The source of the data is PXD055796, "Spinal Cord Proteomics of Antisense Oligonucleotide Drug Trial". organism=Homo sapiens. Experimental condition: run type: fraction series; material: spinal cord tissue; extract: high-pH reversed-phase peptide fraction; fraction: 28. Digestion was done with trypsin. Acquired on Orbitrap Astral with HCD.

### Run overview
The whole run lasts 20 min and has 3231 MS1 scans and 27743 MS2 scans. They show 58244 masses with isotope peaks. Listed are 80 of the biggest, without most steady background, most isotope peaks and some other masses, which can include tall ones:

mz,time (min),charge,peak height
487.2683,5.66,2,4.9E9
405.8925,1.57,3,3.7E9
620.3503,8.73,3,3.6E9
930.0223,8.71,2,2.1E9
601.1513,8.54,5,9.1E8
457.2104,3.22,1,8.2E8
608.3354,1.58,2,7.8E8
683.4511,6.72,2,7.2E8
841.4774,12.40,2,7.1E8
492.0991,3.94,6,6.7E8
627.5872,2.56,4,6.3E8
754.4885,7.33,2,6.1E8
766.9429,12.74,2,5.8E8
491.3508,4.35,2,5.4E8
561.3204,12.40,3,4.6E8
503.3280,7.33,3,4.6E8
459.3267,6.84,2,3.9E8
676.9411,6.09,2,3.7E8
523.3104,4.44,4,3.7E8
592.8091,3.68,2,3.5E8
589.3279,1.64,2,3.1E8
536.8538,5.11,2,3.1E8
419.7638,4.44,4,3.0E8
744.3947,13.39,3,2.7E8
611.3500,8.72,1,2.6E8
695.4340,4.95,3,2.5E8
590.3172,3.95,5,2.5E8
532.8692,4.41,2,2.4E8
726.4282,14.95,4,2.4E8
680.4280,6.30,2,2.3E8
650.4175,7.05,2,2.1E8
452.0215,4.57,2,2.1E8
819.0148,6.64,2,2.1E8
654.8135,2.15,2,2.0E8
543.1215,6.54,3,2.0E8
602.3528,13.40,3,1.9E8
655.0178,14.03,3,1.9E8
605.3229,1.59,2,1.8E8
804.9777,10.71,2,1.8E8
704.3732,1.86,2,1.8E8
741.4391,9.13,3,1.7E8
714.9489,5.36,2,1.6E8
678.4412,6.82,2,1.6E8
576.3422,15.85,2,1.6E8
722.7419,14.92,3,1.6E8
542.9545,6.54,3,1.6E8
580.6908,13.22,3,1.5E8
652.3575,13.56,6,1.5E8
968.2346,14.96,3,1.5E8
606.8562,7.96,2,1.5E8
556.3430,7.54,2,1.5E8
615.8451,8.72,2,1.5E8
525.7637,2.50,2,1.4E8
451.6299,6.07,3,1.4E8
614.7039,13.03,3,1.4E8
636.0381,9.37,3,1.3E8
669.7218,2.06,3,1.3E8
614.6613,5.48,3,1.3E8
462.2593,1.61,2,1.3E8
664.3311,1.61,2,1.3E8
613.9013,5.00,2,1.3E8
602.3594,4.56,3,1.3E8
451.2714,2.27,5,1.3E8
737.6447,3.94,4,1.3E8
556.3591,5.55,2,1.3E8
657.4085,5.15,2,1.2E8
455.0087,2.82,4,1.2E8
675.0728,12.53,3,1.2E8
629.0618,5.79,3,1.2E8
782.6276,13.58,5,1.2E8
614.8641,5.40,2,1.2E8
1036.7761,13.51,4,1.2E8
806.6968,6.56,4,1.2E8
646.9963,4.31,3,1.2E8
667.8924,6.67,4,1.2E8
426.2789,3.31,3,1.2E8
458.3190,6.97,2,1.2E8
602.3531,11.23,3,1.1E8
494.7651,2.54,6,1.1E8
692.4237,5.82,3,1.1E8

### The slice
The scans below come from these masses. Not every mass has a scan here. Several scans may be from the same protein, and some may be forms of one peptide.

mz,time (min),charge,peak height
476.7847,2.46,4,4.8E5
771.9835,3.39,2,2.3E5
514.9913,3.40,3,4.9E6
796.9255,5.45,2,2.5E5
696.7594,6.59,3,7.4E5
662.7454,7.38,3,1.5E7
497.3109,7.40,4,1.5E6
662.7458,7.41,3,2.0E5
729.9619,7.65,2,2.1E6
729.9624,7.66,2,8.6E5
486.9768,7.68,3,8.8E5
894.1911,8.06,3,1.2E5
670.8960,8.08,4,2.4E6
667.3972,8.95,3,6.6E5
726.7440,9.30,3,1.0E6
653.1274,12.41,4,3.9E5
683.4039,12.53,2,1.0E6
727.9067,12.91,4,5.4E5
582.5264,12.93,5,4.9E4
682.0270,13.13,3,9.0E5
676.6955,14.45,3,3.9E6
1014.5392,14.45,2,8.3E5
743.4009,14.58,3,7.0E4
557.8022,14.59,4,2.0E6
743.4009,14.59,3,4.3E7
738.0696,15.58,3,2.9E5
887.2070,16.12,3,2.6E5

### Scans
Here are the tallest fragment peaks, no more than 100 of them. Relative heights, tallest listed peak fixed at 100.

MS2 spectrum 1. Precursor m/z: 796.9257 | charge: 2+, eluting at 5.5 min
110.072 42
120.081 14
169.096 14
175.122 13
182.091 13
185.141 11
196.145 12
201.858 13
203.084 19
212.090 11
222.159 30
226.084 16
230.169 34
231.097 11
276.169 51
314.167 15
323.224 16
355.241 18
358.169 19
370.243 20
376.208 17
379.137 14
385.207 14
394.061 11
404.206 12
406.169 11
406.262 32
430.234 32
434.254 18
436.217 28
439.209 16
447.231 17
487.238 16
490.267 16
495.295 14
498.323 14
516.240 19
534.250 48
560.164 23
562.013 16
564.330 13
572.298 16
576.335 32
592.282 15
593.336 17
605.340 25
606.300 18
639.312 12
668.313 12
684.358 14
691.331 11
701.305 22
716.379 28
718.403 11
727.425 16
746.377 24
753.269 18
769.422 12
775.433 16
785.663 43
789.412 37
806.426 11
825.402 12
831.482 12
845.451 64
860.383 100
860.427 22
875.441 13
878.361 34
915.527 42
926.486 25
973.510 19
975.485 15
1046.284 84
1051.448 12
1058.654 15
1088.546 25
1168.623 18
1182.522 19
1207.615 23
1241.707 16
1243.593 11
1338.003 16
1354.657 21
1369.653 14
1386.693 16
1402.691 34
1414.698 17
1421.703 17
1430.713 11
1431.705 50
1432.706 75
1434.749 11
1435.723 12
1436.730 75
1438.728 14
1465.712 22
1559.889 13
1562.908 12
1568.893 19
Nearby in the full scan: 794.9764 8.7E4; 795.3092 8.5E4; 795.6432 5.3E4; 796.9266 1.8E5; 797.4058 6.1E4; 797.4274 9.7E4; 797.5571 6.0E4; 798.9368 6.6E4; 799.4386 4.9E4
Peptide call: (tmtpro)-EAAAALVEEETR, fairly confident
From: Pre-mRNA-splicing factor SPF27 (BCAS2, O75934)
Explained peaks: 175.122 y1, 276.169 y2, 406.262 a1, 434.254 b1, 516.240 y4-H2O, 534.250 y4, 576.335 b3, 718.403 b5, 831.482 b6, 875.441 y7, 1088.546 y10

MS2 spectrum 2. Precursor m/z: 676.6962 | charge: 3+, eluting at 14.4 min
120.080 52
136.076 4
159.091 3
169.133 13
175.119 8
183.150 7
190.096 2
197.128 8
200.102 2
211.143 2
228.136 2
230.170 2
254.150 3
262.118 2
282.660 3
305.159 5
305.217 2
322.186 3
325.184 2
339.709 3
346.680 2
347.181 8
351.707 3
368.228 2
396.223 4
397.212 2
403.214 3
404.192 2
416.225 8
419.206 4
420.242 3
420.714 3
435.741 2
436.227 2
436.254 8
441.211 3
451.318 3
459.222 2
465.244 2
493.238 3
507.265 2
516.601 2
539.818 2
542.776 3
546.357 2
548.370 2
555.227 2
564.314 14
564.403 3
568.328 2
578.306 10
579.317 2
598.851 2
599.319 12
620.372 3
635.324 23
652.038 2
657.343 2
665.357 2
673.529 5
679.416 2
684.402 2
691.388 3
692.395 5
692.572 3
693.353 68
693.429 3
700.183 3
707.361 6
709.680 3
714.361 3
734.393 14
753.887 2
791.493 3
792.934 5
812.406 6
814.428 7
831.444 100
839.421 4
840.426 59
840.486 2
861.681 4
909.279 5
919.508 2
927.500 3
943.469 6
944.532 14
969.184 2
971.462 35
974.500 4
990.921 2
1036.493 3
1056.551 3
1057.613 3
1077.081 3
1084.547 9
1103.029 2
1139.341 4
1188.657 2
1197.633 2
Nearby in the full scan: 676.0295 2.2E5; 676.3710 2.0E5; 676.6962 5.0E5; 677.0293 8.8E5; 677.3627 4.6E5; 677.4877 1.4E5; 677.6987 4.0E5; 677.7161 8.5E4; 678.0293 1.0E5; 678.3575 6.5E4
Peptide call: (tmtpro)-MQEFMILPVGAANFR, confident
From: Alpha-enolase (ENO1, P06733)
Explained peaks: 120.080 immonium F, 169.133 internal PV-CO, 175.119 y1, 183.150 internal LP-CO, 197.128 internal PV, 200.102 internal GAA, 211.143 internal LP, 254.150 internal PVG, 262.118 internal NF, 305.159 y2-NH3, 305.217 tag ion, 322.186 y2, 325.184 internal PVGA, 396.223 internal PVGAA, 404.192 internal AANF, 416.225 y8^2, 419.206 y3-NH3, 436.227 y3, 436.254 b1, 507.265 y4, 564.314 b2, 578.306 y5, 635.324 y6, 665.357 a3, 693.353 b3, 734.393 y7, 814.428 y8-NH3, 831.444 y8, 840.426 b4, 927.500 y9-NH3, 943.469 a5, 944.532 y9, 971.462 b5, 1056.551 a6, 1057.613 y10, 1084.547 b6, 1188.657 y11, 1197.633 b7

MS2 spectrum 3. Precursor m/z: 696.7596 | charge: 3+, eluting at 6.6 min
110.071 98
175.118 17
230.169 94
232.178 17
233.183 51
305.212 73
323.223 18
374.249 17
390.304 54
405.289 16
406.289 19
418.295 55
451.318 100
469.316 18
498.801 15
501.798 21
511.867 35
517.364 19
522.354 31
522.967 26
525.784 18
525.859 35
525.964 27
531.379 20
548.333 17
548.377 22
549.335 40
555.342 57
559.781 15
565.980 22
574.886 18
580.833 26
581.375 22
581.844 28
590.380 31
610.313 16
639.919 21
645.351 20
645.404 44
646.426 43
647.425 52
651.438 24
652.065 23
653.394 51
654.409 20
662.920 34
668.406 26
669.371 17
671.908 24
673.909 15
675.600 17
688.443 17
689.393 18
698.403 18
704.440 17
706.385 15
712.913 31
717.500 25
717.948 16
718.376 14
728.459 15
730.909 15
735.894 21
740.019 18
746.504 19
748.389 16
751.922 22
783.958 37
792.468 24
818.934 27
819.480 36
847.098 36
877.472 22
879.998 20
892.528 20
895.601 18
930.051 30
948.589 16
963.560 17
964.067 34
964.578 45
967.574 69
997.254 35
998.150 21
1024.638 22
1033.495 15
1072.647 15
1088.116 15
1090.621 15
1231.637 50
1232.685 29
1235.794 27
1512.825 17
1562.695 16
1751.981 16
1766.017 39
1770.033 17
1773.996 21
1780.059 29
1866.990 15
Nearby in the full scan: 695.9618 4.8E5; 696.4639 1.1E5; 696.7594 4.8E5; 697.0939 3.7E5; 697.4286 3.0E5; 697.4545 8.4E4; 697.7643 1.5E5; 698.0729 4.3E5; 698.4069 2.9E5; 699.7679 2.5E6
Peptide call: (tmtpro)-ISK(tmtpro)LEQQMAK(tmtpro), confident
From: Coronin-1C (CORO1C, Q9ULV4)
Explained peaks: 305.212 tag ion, 390.304 a1, 418.295 b1, 451.318 y1, 469.316 b3^2, 522.354 y2, 525.859 b4^2, 581.375 b5-H2O^2, 590.380 b5^2, 645.404 b6-H2O^2, 653.394 y3, 654.409 b6^2, 783.958 b8^2, 792.468 y8^2, 819.480 b9^2

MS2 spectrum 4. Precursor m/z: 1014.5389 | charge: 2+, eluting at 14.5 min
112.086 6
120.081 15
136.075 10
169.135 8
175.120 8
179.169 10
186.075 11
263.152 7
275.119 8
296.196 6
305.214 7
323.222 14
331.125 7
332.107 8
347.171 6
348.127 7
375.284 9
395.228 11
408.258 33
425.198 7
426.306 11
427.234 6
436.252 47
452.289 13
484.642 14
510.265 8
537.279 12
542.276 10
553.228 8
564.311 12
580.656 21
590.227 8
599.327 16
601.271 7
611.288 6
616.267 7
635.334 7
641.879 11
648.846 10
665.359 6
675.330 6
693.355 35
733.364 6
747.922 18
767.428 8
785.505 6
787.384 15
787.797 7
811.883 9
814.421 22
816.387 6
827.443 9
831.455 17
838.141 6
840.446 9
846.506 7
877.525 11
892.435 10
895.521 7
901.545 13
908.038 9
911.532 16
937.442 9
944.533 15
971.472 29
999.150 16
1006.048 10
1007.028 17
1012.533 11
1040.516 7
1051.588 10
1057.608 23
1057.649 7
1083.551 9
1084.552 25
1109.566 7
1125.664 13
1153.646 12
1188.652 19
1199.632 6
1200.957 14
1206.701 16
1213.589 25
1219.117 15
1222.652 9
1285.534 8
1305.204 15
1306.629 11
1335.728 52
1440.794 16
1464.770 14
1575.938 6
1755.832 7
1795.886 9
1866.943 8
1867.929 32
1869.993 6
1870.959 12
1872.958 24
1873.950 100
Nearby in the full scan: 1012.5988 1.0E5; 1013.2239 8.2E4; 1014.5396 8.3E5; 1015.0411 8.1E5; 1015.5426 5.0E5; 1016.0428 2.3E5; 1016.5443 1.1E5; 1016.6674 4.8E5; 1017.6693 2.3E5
The same neutral mass as scan 2, in a different charge state and at about the same time. Shared peaks include that scan's b5, b6, y1, y6, y8, y9, y10 and y11.
Peptide call: (tmtpro)-MQEFMILPVGAANFR, confident
From: Alpha-enolase (ENO1, P06733)
Explained peaks: 112.086 immonium R-NH3, 120.081 immonium F, 175.120 y1, 305.214 tag ion, 408.258 a1, 436.252 b1, 510.265 internal PVGAAN, 564.311 b2, 635.334 y6, 665.359 a3, 693.355 b3, 814.421 y8-NH3, 831.455 y8, 944.533 y9, 971.472 b5, 1057.608 y10, 1084.552 b6, 1188.652 y11, 1335.728 y12, 1464.770 y13

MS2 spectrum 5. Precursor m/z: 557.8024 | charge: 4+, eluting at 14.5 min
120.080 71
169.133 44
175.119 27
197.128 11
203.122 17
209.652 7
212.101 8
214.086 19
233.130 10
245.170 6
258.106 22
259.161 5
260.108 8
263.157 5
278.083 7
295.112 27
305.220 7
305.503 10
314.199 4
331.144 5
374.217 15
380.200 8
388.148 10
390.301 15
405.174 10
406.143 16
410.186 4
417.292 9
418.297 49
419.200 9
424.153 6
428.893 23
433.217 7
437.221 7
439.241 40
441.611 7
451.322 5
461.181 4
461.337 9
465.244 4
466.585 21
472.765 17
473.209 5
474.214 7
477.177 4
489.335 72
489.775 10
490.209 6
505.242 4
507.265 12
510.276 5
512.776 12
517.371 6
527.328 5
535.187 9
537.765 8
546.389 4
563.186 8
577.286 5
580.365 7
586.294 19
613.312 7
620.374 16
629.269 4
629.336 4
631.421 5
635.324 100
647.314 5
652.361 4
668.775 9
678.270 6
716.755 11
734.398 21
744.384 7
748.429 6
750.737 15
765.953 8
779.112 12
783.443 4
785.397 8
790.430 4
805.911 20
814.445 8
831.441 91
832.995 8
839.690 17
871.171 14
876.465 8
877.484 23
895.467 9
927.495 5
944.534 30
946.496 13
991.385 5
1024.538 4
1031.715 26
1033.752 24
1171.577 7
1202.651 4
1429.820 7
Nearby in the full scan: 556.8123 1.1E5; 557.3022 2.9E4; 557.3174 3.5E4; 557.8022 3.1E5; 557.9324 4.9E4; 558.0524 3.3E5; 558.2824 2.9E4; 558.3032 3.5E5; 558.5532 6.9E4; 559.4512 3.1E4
Compared with scan 2, this peptide measures about 200.11 Da heavier. The peaks in common include scan 2's y1, y4, y6, y7, y8 and y9. Moved by the same mass: scan 2's b5 to 1171.577 (b7 here).
Peptide call: (tmtpro)-LAMQEFM(ox)ILPVGAANFR, confident
From: Alpha-enolase (ENO1, P06733)
Explained peaks: 120.080 immonium F, 169.133 internal PV-CO, 175.119 y1, 197.128 internal PV, 258.106 internal QE, 260.108 internal MQ, 295.112 internal FM(ox), 331.144 internal AMQ, 390.301 a1, 405.174 internal QEF, 406.143 internal EFM(ox)-H2O, 418.297 b1, 419.200 y3-NH3, 424.153 internal EFM(ox), 461.337 a2, 472.765 y9^2, 489.335 b2, 507.265 y4, 620.374 b3, 635.324 y6, 734.398 y7, 748.429 b4, 831.441 y8, 877.484 b5, 927.495 y9-NH3, 944.534 y9, 1024.538 b6, 1171.577 b7

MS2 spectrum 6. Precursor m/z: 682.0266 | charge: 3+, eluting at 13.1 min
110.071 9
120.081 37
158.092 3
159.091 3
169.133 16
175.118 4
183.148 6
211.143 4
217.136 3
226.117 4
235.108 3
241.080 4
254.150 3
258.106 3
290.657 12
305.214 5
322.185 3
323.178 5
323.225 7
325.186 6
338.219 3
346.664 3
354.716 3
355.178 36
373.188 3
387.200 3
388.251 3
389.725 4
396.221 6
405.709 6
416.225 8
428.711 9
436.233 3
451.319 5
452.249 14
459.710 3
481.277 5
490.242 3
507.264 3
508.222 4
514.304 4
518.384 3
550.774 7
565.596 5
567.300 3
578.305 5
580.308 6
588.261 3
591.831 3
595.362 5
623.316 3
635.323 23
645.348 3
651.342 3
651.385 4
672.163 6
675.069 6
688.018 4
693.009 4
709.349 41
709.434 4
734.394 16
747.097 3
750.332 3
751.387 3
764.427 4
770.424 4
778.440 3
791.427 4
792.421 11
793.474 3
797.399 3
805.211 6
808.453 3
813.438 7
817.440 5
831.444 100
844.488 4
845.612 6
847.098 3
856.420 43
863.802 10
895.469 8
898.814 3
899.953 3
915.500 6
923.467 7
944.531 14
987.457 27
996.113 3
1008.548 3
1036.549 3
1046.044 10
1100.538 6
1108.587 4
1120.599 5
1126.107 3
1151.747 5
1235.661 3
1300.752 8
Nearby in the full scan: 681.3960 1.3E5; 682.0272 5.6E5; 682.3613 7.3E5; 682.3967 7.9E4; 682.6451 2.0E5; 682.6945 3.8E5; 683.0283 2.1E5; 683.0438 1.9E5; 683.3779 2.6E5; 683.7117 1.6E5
Compared with scan 2, this peptide measures about 15.99 Da heavier. Recurring here: that scan's y3, y4, y5, y6, y7, y8, y8^2 and y9. Shifted by that mass: that scan's b1 to 452.249, b2 to 580.308, b3 to 709.349, b4 to 856.420, b5 to 987.457.
Peptide call: (tmtpro)-M(ox)QEFMILPVGAANFR, confident
From: Alpha-enolase (ENO1, P06733)
Explained peaks: 120.081 immonium F, 158.092 y1-NH3, 175.118 y1, 183.148 internal LP-CO, 211.143 internal LP, 254.150 internal PVG, 258.106 internal QE, 305.214 tag ion, 322.185 y2, 325.186 internal PVGA, 396.221 internal PVGAA, 416.225 y8^2, 436.233 y3, 452.249 b1, 490.242 y4-NH3, 507.264 y4, 578.305 y5, 580.308 b2, 635.323 y6, 645.348 b3-CH4SO, 709.349 b3, 734.394 y7, 792.421 b4-CH4SO, 831.444 y8, 856.420 b4, 944.531 y9, 987.457 b5, 1036.549 b6-CH4SO, 1100.538 b6

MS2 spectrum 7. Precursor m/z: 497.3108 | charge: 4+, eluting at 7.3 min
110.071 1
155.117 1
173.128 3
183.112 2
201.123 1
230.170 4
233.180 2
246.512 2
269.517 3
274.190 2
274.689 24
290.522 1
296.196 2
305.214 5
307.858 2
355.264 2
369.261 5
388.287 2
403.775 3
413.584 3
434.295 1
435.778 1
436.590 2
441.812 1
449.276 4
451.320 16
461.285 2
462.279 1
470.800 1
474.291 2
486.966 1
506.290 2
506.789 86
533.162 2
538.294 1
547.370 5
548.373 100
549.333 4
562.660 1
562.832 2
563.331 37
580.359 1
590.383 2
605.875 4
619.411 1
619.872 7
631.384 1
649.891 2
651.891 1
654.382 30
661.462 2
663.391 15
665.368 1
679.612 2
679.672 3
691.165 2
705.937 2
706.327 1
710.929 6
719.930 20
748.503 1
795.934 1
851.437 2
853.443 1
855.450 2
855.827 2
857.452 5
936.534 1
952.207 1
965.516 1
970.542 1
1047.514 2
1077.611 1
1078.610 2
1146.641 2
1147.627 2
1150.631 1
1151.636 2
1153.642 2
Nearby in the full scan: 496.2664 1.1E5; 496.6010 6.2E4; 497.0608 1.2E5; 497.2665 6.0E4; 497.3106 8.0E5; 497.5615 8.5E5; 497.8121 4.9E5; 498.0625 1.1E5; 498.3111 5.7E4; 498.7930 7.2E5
Peptide call: (tmtpro)-K(tmtpro)C(cam)DLISIPK(tmtpro), confident
From: Coronin-1C (CORO1C, Q9ULV4)
Explained peaks: 173.128 internal IS-CO, 183.112 internal IS-H2O, 201.123 internal IS, 274.689 y2^2, 305.214 tag ion, 369.261 b1^2, 434.295 y1-NH3, 449.276 b2^2, 451.320 y1, 506.789 b3^2, 548.373 y2, 563.331 b4^2, 619.872 b5^2, 654.382 b6-H2O^2, 661.462 y3, 663.391 b6^2, 710.929 b7-H2O^2, 719.930 b7^2

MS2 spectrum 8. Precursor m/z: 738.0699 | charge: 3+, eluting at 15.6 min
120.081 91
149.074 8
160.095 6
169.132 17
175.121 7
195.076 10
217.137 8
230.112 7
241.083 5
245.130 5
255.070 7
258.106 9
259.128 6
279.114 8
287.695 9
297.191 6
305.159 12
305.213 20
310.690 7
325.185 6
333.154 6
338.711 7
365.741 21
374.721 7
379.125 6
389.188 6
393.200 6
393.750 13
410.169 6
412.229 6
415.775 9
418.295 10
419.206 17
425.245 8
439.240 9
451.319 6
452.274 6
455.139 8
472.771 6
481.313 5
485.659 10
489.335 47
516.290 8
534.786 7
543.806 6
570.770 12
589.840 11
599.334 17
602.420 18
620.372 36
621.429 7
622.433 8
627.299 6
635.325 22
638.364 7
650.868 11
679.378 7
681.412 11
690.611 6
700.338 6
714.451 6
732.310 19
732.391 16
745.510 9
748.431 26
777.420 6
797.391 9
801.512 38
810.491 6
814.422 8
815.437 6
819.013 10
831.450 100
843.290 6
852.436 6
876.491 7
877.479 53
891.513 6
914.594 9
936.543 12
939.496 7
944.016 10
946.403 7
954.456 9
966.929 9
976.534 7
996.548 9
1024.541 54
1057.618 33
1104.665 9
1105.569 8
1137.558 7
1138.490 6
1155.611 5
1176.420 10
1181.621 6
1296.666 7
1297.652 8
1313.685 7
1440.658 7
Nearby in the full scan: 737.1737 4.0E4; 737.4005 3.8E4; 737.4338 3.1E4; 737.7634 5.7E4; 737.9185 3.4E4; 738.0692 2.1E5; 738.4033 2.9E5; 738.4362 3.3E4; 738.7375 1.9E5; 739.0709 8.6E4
Relative to scan 5, this peptide measures about 15.99 Da lighter. The peaks in common include that scan's b3, b4, b5, b6, y1, y6, y8 and y9^2.
Peptide call: (tmtpro)-LAMQEFMILPVGAANFR, confident
From: Alpha-enolase (ENO1, P06733)
Explained peaks: 120.081 immonium F, 175.121 y1, 217.137 internal MI-CO, 230.112 internal QE-CO, 245.130 internal MI, 258.106 internal QE, 279.114 internal FM, 305.159 y2-NH3, 305.213 tag ion, 325.185 internal PVGA, 333.154 internal ANF, 418.295 b1, 419.206 y3-NH3, 472.771 y9^2, 489.335 b2, 620.372 b3, 635.325 y6, 732.391 p-NH3^3, 748.431 b4, 814.422 y8-NH3, 831.450 y8, 877.479 b5, 996.548 a6, 1024.541 b6, 1057.618 y10, 1137.558 b7-H2O

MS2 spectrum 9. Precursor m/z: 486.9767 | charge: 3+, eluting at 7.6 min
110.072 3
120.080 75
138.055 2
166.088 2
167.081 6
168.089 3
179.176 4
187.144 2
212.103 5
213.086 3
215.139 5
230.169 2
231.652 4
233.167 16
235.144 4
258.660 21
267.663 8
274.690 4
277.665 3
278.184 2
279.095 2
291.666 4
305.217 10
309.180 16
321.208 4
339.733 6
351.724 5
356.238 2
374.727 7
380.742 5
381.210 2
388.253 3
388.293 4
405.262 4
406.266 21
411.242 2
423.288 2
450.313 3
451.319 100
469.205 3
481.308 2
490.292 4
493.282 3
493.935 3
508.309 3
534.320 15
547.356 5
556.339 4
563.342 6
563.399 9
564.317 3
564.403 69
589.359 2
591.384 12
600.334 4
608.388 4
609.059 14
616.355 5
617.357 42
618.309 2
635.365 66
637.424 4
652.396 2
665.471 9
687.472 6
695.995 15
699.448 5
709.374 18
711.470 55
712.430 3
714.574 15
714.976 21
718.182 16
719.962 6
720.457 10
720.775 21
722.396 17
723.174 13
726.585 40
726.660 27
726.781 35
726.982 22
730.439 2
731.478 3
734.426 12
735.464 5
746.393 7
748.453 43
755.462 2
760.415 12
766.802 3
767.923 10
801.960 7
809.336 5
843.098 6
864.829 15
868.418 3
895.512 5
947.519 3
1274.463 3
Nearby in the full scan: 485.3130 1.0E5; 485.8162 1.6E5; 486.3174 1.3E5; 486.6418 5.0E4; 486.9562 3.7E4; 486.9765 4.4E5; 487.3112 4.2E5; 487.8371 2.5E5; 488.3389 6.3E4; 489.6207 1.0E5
Peptide call: (tmtpro)-TQTIFLK(tmtpro), confident
From: Myoferlin (MYOF, Q9NZM1)
Explained peaks: 120.080 immonium F, 187.144 internal TI-CO, 215.139 internal TI, 356.238 y3^2, 406.266 b1, 451.319 y1, 481.308 p-NH3^3, 534.320 b2, 564.403 y2, 617.357 b3-H2O, 635.365 b3, 711.470 y3, 720.457 a4, 730.439 b4-H2O, 748.453 b4, 895.512 b5

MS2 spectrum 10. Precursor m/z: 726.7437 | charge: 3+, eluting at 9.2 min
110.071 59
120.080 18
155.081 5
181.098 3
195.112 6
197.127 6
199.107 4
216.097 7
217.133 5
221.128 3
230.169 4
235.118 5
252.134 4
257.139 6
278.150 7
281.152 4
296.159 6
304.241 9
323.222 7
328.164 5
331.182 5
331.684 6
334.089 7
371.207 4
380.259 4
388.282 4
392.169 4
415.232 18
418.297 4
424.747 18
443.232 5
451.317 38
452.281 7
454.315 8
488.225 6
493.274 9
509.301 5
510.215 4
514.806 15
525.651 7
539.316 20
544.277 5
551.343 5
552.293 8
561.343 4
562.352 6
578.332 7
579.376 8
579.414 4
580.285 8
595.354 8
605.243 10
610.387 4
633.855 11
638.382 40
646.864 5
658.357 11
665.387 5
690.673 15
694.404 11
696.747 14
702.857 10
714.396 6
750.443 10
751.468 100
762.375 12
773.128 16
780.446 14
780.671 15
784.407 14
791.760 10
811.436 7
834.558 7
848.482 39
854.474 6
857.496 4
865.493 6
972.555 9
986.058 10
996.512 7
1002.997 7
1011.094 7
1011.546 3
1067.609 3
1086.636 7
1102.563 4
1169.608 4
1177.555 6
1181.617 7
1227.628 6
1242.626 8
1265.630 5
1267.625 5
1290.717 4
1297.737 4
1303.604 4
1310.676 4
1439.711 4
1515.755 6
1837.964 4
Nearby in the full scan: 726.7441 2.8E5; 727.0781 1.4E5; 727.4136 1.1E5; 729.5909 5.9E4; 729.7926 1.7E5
Peptide call: (tmtpro)-FSVLPPTFHPGDQK(tmtpro), confident
From: Receptor-type tyrosine-protein phosphatase S (PTPRS, Q13332)
Explained peaks: 110.071 immonium H, 120.080 immonium F, 155.081 internal PG, 181.098 internal PT-H2O, 195.112 internal PP, 199.107 internal PT, 235.118 internal HP, 278.150 internal PPT-H2O, 296.159 internal PPT, 424.747 y5^2, 451.317 y1, 452.281 b1, 493.274 y6^2, 539.316 b2, 562.352 y2-NH3, 579.376 y2, 580.285 internal PPTFH, 610.387 a3, 638.382 b3, 694.404 y3, 714.396 b10^2, 751.468 b4, 848.482 y5

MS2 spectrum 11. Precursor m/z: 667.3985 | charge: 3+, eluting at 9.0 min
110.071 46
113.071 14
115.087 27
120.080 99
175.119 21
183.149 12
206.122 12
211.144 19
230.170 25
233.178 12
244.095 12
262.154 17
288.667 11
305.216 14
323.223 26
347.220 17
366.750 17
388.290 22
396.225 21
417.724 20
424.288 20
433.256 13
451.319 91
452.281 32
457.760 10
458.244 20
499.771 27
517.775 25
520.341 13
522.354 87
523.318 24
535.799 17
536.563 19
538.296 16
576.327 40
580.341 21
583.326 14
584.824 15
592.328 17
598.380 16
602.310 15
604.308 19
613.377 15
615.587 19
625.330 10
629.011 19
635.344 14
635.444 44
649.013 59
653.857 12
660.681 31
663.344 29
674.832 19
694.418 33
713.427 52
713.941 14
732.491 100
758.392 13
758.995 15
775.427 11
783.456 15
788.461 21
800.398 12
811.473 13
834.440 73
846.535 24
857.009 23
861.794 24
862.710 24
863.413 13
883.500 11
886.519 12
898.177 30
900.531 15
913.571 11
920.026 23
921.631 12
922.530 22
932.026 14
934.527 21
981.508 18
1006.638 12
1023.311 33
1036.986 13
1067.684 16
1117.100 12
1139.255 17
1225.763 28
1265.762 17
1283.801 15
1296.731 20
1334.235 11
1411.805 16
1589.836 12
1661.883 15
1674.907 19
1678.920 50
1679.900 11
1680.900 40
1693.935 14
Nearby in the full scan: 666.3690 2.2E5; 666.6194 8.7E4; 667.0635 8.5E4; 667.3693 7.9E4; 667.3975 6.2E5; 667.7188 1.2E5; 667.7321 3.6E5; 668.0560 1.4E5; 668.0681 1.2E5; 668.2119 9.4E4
Peptide call: (tmtpro)-FAGRN(deam)FRNPLAK(tmtpro), leaning; alternatively (tmtpro)-FAGRNFRNPLAK(tmtpro) at M+1, doubtful; alternatively (tmtpro)-FAGRNFRN(deam)PLAK(tmtpro), doubtful
From: Alpha-enolase (ENO1, P06733)
Explained peaks (first sequence): 120.080 immonium F, 305.216 tag ion, 366.750 y4^2, 396.225 internal NPLA, 417.724 b5-NH3^2, 424.288 a1, 451.319 y1, 452.281 b1, 499.771 b6^2, 522.354 y2, 523.318 b2, 580.341 b3, 635.444 y3, 732.491 y4, 775.427 b11^2, 834.440 b5-NH3, 846.535 y5, 981.508 b6-NH3

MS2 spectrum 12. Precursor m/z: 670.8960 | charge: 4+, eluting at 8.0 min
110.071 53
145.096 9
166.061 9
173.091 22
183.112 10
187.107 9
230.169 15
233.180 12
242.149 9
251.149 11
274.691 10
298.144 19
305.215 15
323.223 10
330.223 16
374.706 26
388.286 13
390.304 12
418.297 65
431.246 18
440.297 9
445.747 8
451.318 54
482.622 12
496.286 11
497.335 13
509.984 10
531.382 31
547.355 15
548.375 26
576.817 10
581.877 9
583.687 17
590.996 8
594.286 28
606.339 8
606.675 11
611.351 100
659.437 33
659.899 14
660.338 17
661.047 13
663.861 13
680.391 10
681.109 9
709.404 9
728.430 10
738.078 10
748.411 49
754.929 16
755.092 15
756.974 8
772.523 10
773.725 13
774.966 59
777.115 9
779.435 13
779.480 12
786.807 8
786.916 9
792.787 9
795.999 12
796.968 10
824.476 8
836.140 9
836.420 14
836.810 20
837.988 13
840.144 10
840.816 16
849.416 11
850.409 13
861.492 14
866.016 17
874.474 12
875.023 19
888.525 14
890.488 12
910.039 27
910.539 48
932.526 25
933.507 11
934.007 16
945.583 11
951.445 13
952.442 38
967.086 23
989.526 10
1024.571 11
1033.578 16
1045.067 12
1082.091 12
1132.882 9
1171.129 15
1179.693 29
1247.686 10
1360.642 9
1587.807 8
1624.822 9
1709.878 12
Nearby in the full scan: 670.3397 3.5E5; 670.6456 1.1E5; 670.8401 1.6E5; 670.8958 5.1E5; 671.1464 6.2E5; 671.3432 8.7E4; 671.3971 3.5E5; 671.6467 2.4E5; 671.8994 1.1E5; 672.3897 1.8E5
Peptide call: (tmtpro)-ILQINK(tmtpro)DDVTALHC(cam)K(tmtpro), confident
From: Signal recognition particle subunit SRP72 (SRP72, O76094)
Explained peaks: 110.071 immonium H, 145.096 internal TA-CO, 173.091 internal TA, 242.149 internal LQ, 251.149 internal LH, 305.215 tag ion, 374.706 y3^2, 390.304 a1, 418.297 b1, 431.246 y4^2, 451.318 y1, 531.382 b2, 547.355 internal NK(tmtpro), 611.351 y2, 659.437 b3, 748.411 y3, 755.092 y14^3, 772.523 b4, 774.966 b8^2, 861.492 y4, 866.016 b10-H2O^2, 875.023 b10^2, 910.539 b11^2, 932.526 y5, 967.086 b12^2, 1033.578 y6, 1247.686 y8

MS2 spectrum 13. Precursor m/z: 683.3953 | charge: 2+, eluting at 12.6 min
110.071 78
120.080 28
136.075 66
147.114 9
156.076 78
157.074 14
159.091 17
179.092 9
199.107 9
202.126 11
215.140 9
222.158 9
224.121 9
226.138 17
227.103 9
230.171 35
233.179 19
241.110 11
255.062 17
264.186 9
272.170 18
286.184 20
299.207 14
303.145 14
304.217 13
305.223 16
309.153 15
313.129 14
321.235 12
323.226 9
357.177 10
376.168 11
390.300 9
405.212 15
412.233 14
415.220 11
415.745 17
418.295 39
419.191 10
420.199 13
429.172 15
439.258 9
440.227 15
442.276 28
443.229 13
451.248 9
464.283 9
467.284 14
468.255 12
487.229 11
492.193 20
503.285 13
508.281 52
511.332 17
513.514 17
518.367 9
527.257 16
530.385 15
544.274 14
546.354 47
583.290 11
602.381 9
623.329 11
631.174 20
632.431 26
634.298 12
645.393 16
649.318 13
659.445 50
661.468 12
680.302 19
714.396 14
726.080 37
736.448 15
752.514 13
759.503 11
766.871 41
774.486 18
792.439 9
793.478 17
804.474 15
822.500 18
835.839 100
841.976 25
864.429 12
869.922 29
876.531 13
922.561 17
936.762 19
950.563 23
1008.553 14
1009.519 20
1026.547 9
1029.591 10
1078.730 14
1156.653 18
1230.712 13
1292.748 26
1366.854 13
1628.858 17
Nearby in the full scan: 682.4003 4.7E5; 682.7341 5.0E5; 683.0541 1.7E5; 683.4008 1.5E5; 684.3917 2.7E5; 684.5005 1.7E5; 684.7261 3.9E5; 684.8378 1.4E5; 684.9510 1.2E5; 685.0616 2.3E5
Peptide call: (tmtpro)-LQLYQLFH, confident
From: Ketosamine-3-kinase (FN3KRP, Q9HA64)
Explained peaks: 110.071 immonium H, 120.080 immonium F, 136.075 immonium Y, 156.076 y1, 303.145 y2, 390.300 a1, 405.212 internal QLY, 418.295 b1, 518.367 a2, 527.257 y4-NH3, 546.354 b2, 659.445 b3, 822.500 b4, 922.561 a5, 950.563 b5

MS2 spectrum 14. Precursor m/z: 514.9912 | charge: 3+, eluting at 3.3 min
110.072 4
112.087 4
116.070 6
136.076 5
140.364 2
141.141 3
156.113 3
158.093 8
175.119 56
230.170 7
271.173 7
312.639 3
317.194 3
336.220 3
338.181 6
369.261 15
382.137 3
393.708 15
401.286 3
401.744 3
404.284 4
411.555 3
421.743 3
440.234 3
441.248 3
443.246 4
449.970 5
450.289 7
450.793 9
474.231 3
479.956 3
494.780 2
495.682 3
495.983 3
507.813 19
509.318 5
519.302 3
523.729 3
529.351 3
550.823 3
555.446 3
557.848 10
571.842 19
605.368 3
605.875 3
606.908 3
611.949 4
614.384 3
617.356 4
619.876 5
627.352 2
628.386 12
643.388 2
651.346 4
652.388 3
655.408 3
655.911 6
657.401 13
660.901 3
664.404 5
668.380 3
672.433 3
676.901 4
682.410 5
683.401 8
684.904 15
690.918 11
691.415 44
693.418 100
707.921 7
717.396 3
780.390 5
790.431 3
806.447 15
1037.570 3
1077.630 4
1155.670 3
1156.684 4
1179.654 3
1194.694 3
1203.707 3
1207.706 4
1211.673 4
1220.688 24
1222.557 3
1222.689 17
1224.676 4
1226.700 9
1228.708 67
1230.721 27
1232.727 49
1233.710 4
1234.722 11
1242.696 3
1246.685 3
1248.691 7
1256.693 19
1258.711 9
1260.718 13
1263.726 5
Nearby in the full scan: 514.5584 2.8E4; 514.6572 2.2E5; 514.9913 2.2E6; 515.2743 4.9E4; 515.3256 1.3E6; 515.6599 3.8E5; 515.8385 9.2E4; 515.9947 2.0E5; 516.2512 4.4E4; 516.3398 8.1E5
Peptide call: (tmtpro)-K(tmtpro)YNQLLR, confident
From: Alpha-enolase (ENO1, P06733)
Explained peaks: 112.087 immonium R-NH3, 136.076 immonium Y, 158.093 y1-NH3, 175.119 y1, 271.173 y2-NH3, 369.261 b1^2, 401.286 y3, 450.793 b2^2, 507.813 b3^2, 509.318 p-NH3^3, 529.351 y4, 571.842 b4^2, 619.876 b5-NH3^2, 628.386 b5^2, 643.388 y5, 806.447 y6

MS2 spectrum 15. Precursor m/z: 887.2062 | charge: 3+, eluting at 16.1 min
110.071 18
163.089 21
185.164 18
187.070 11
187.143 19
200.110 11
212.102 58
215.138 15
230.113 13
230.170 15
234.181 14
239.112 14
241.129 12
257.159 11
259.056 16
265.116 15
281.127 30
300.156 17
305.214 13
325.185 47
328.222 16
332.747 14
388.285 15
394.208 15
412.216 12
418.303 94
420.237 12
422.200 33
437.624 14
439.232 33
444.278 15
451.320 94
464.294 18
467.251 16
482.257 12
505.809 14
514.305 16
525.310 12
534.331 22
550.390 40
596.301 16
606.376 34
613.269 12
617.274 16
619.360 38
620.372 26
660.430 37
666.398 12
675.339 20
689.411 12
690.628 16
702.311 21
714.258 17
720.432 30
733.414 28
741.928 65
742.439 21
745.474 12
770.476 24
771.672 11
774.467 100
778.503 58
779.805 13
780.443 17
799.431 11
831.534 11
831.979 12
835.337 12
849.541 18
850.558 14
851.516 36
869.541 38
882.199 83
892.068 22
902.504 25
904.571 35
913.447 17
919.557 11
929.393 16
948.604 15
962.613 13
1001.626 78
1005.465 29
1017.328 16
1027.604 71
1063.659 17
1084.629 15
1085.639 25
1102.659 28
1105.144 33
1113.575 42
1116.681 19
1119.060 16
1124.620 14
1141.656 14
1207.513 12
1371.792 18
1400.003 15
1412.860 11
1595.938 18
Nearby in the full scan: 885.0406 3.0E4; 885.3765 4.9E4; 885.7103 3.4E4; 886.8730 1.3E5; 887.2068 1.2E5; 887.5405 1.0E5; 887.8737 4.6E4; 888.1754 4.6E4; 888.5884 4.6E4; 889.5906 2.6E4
Peptide call: (tmtpro)-ILENLRGGPN(deam)IITLADIVK(tmtpro) at M+1, leaning; alternatively (tmtpro)-ILEN(deam)LRGGPNIITLADIVK(tmtpro) at M+1, doubtful
From: Casein kinase II subunit alpha (CSNK2A1, P68400) (or a close relative)
Explained peaks (first sequence): 212.102 internal GGP, 300.156 internal LAD, 305.214 tag ion, 328.222 internal IIT, 418.303 b1, 451.320 y1, 550.390 y2, 619.360 b9-NH3^2, 660.430 b3, 733.414 b11-NH3^2, 741.928 b11^2, 774.467 b4, 778.503 y4, 831.534 y5-H2O, 849.541 y5, 869.541 b5-H2O, 962.613 y6, 1063.659 y7, 1595.938 b12

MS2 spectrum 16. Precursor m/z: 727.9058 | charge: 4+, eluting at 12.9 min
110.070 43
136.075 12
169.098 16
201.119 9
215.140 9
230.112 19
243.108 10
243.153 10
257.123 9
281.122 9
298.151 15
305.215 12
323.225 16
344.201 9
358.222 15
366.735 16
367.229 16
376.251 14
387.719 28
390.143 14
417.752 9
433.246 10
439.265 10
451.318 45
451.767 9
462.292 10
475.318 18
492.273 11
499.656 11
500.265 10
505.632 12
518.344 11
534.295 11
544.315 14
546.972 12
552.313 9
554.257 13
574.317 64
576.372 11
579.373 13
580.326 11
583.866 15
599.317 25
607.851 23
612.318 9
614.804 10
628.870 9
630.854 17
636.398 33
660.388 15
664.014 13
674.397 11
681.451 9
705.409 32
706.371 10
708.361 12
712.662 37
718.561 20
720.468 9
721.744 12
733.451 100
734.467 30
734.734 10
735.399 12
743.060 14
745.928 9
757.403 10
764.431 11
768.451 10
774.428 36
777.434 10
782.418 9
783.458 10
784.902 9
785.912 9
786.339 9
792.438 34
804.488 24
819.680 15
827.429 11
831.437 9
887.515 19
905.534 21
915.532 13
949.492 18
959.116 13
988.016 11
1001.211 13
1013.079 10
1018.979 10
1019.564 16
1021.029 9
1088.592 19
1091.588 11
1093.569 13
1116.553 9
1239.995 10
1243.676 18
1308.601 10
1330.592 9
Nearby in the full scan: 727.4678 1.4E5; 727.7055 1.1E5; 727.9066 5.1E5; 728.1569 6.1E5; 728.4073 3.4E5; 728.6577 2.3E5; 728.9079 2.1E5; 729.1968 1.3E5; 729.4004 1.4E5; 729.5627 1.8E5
Peptide call: (tmtpro)-AVTESINQLITLC(cam)TQQAPGQK(tmtpro), confident
From: Talin-2 (TLN2, Q9Y4G6)
Explained peaks: 305.215 tag ion, 367.229 y4^2, 376.251 b1, 390.143 internal C(cam)TQ, 451.318 y1, 475.318 b2, 576.372 b3, 579.373 y2, 636.398 y3, 705.409 b4, 733.451 y4, 774.428 b5-H2O, 792.438 b5, 804.488 y5, 887.515 b6-H2O, 905.534 b6, 915.532 y6-NH3, 1019.564 b7, 1243.676 b9-NH3

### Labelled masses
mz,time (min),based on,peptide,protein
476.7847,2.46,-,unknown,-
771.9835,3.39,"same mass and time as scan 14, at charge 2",(tmtpro)-K(tmtpro)YNQLLR,ENO1
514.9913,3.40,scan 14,(tmtpro)-K(tmtpro)YNQLLR,ENO1
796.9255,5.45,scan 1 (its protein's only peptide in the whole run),(tmtpro)-EAAAALVEEETR,BCAS2 (rests on one peptide)
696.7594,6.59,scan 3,(tmtpro)-ISK(tmtpro)LEQQMAK(tmtpro),CORO1C
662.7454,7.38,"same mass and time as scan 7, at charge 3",(tmtpro)-K(tmtpro)C(cam)DLISIPK(tmtpro),CORO1C
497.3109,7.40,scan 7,(tmtpro)-K(tmtpro)C(cam)DLISIPK(tmtpro),CORO1C
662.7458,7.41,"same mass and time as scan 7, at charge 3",(tmtpro)-K(tmtpro)C(cam)DLISIPK(tmtpro),CORO1C
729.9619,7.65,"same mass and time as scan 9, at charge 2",(tmtpro)-TQTIFLK(tmtpro),MYOF
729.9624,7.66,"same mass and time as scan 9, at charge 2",(tmtpro)-TQTIFLK(tmtpro),MYOF
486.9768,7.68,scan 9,(tmtpro)-TQTIFLK(tmtpro),MYOF
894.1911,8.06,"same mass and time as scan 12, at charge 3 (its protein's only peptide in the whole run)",(tmtpro)-ILQINK(tmtpro)DDVTALHC(cam)K(tmtpro),SRP72 (rests on one peptide)
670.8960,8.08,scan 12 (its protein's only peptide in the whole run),(tmtpro)-ILQINK(tmtpro)DDVTALHC(cam)K(tmtpro),SRP72 (rests on one peptide)
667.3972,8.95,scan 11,(tmtpro)-FAGRN(deam)FRNPLAK(tmtpro) (uncertain),ENO1
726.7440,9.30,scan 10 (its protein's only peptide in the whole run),(tmtpro)-FSVLPPTFHPGDQK(tmtpro),PTPRS (rests on one peptide)
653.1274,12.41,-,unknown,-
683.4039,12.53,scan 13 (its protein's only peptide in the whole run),(tmtpro)-LQLYQLFH,FN3KRP (rests on one peptide)
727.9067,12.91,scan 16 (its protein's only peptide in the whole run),(tmtpro)-AVTESINQLITLC(cam)TQQAPGQK(tmtpro),TLN2 (rests on one peptide)
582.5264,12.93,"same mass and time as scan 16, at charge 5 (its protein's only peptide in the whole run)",(tmtpro)-AVTESINQLITLC(cam)TQQAPGQK(tmtpro),TLN2 (rests on one peptide)
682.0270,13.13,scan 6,(tmtpro)-M(ox)QEFMILPVGAANFR,ENO1
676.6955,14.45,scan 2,(tmtpro)-MQEFMILPVGAANFR,ENO1
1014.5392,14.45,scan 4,(tmtpro)-MQEFMILPVGAANFR,ENO1
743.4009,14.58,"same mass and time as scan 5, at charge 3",(tmtpro)-LAMQEFM(ox)ILPVGAANFR,ENO1
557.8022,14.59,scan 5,(tmtpro)-LAMQEFM(ox)ILPVGAANFR,ENO1
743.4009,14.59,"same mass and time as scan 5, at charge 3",(tmtpro)-LAMQEFM(ox)ILPVGAANFR,ENO1
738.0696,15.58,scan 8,(tmtpro)-LAMQEFMILPVGAANFR,ENO1
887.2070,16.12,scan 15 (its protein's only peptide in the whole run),(tmtpro)-ILENLRGGPN(deam)IITLADIVK(tmtpro) at M+1 (uncertain),CSNK2A1 (or a close relative) (rests on one peptide)

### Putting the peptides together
- Scans 2, 4, 5, 6, 8, 11 and 14: 4 peptides of Alpha-enolase (ENO1, P06733). These scans cover residues 163-179, 406-412 and 423-434 of its 434 residues.
- Scans 3 and 7: 2 peptides of Coronin-1C (CORO1C, Q9ULV4). These scans cover residues 419-427 and 462-471 of its 474 residues.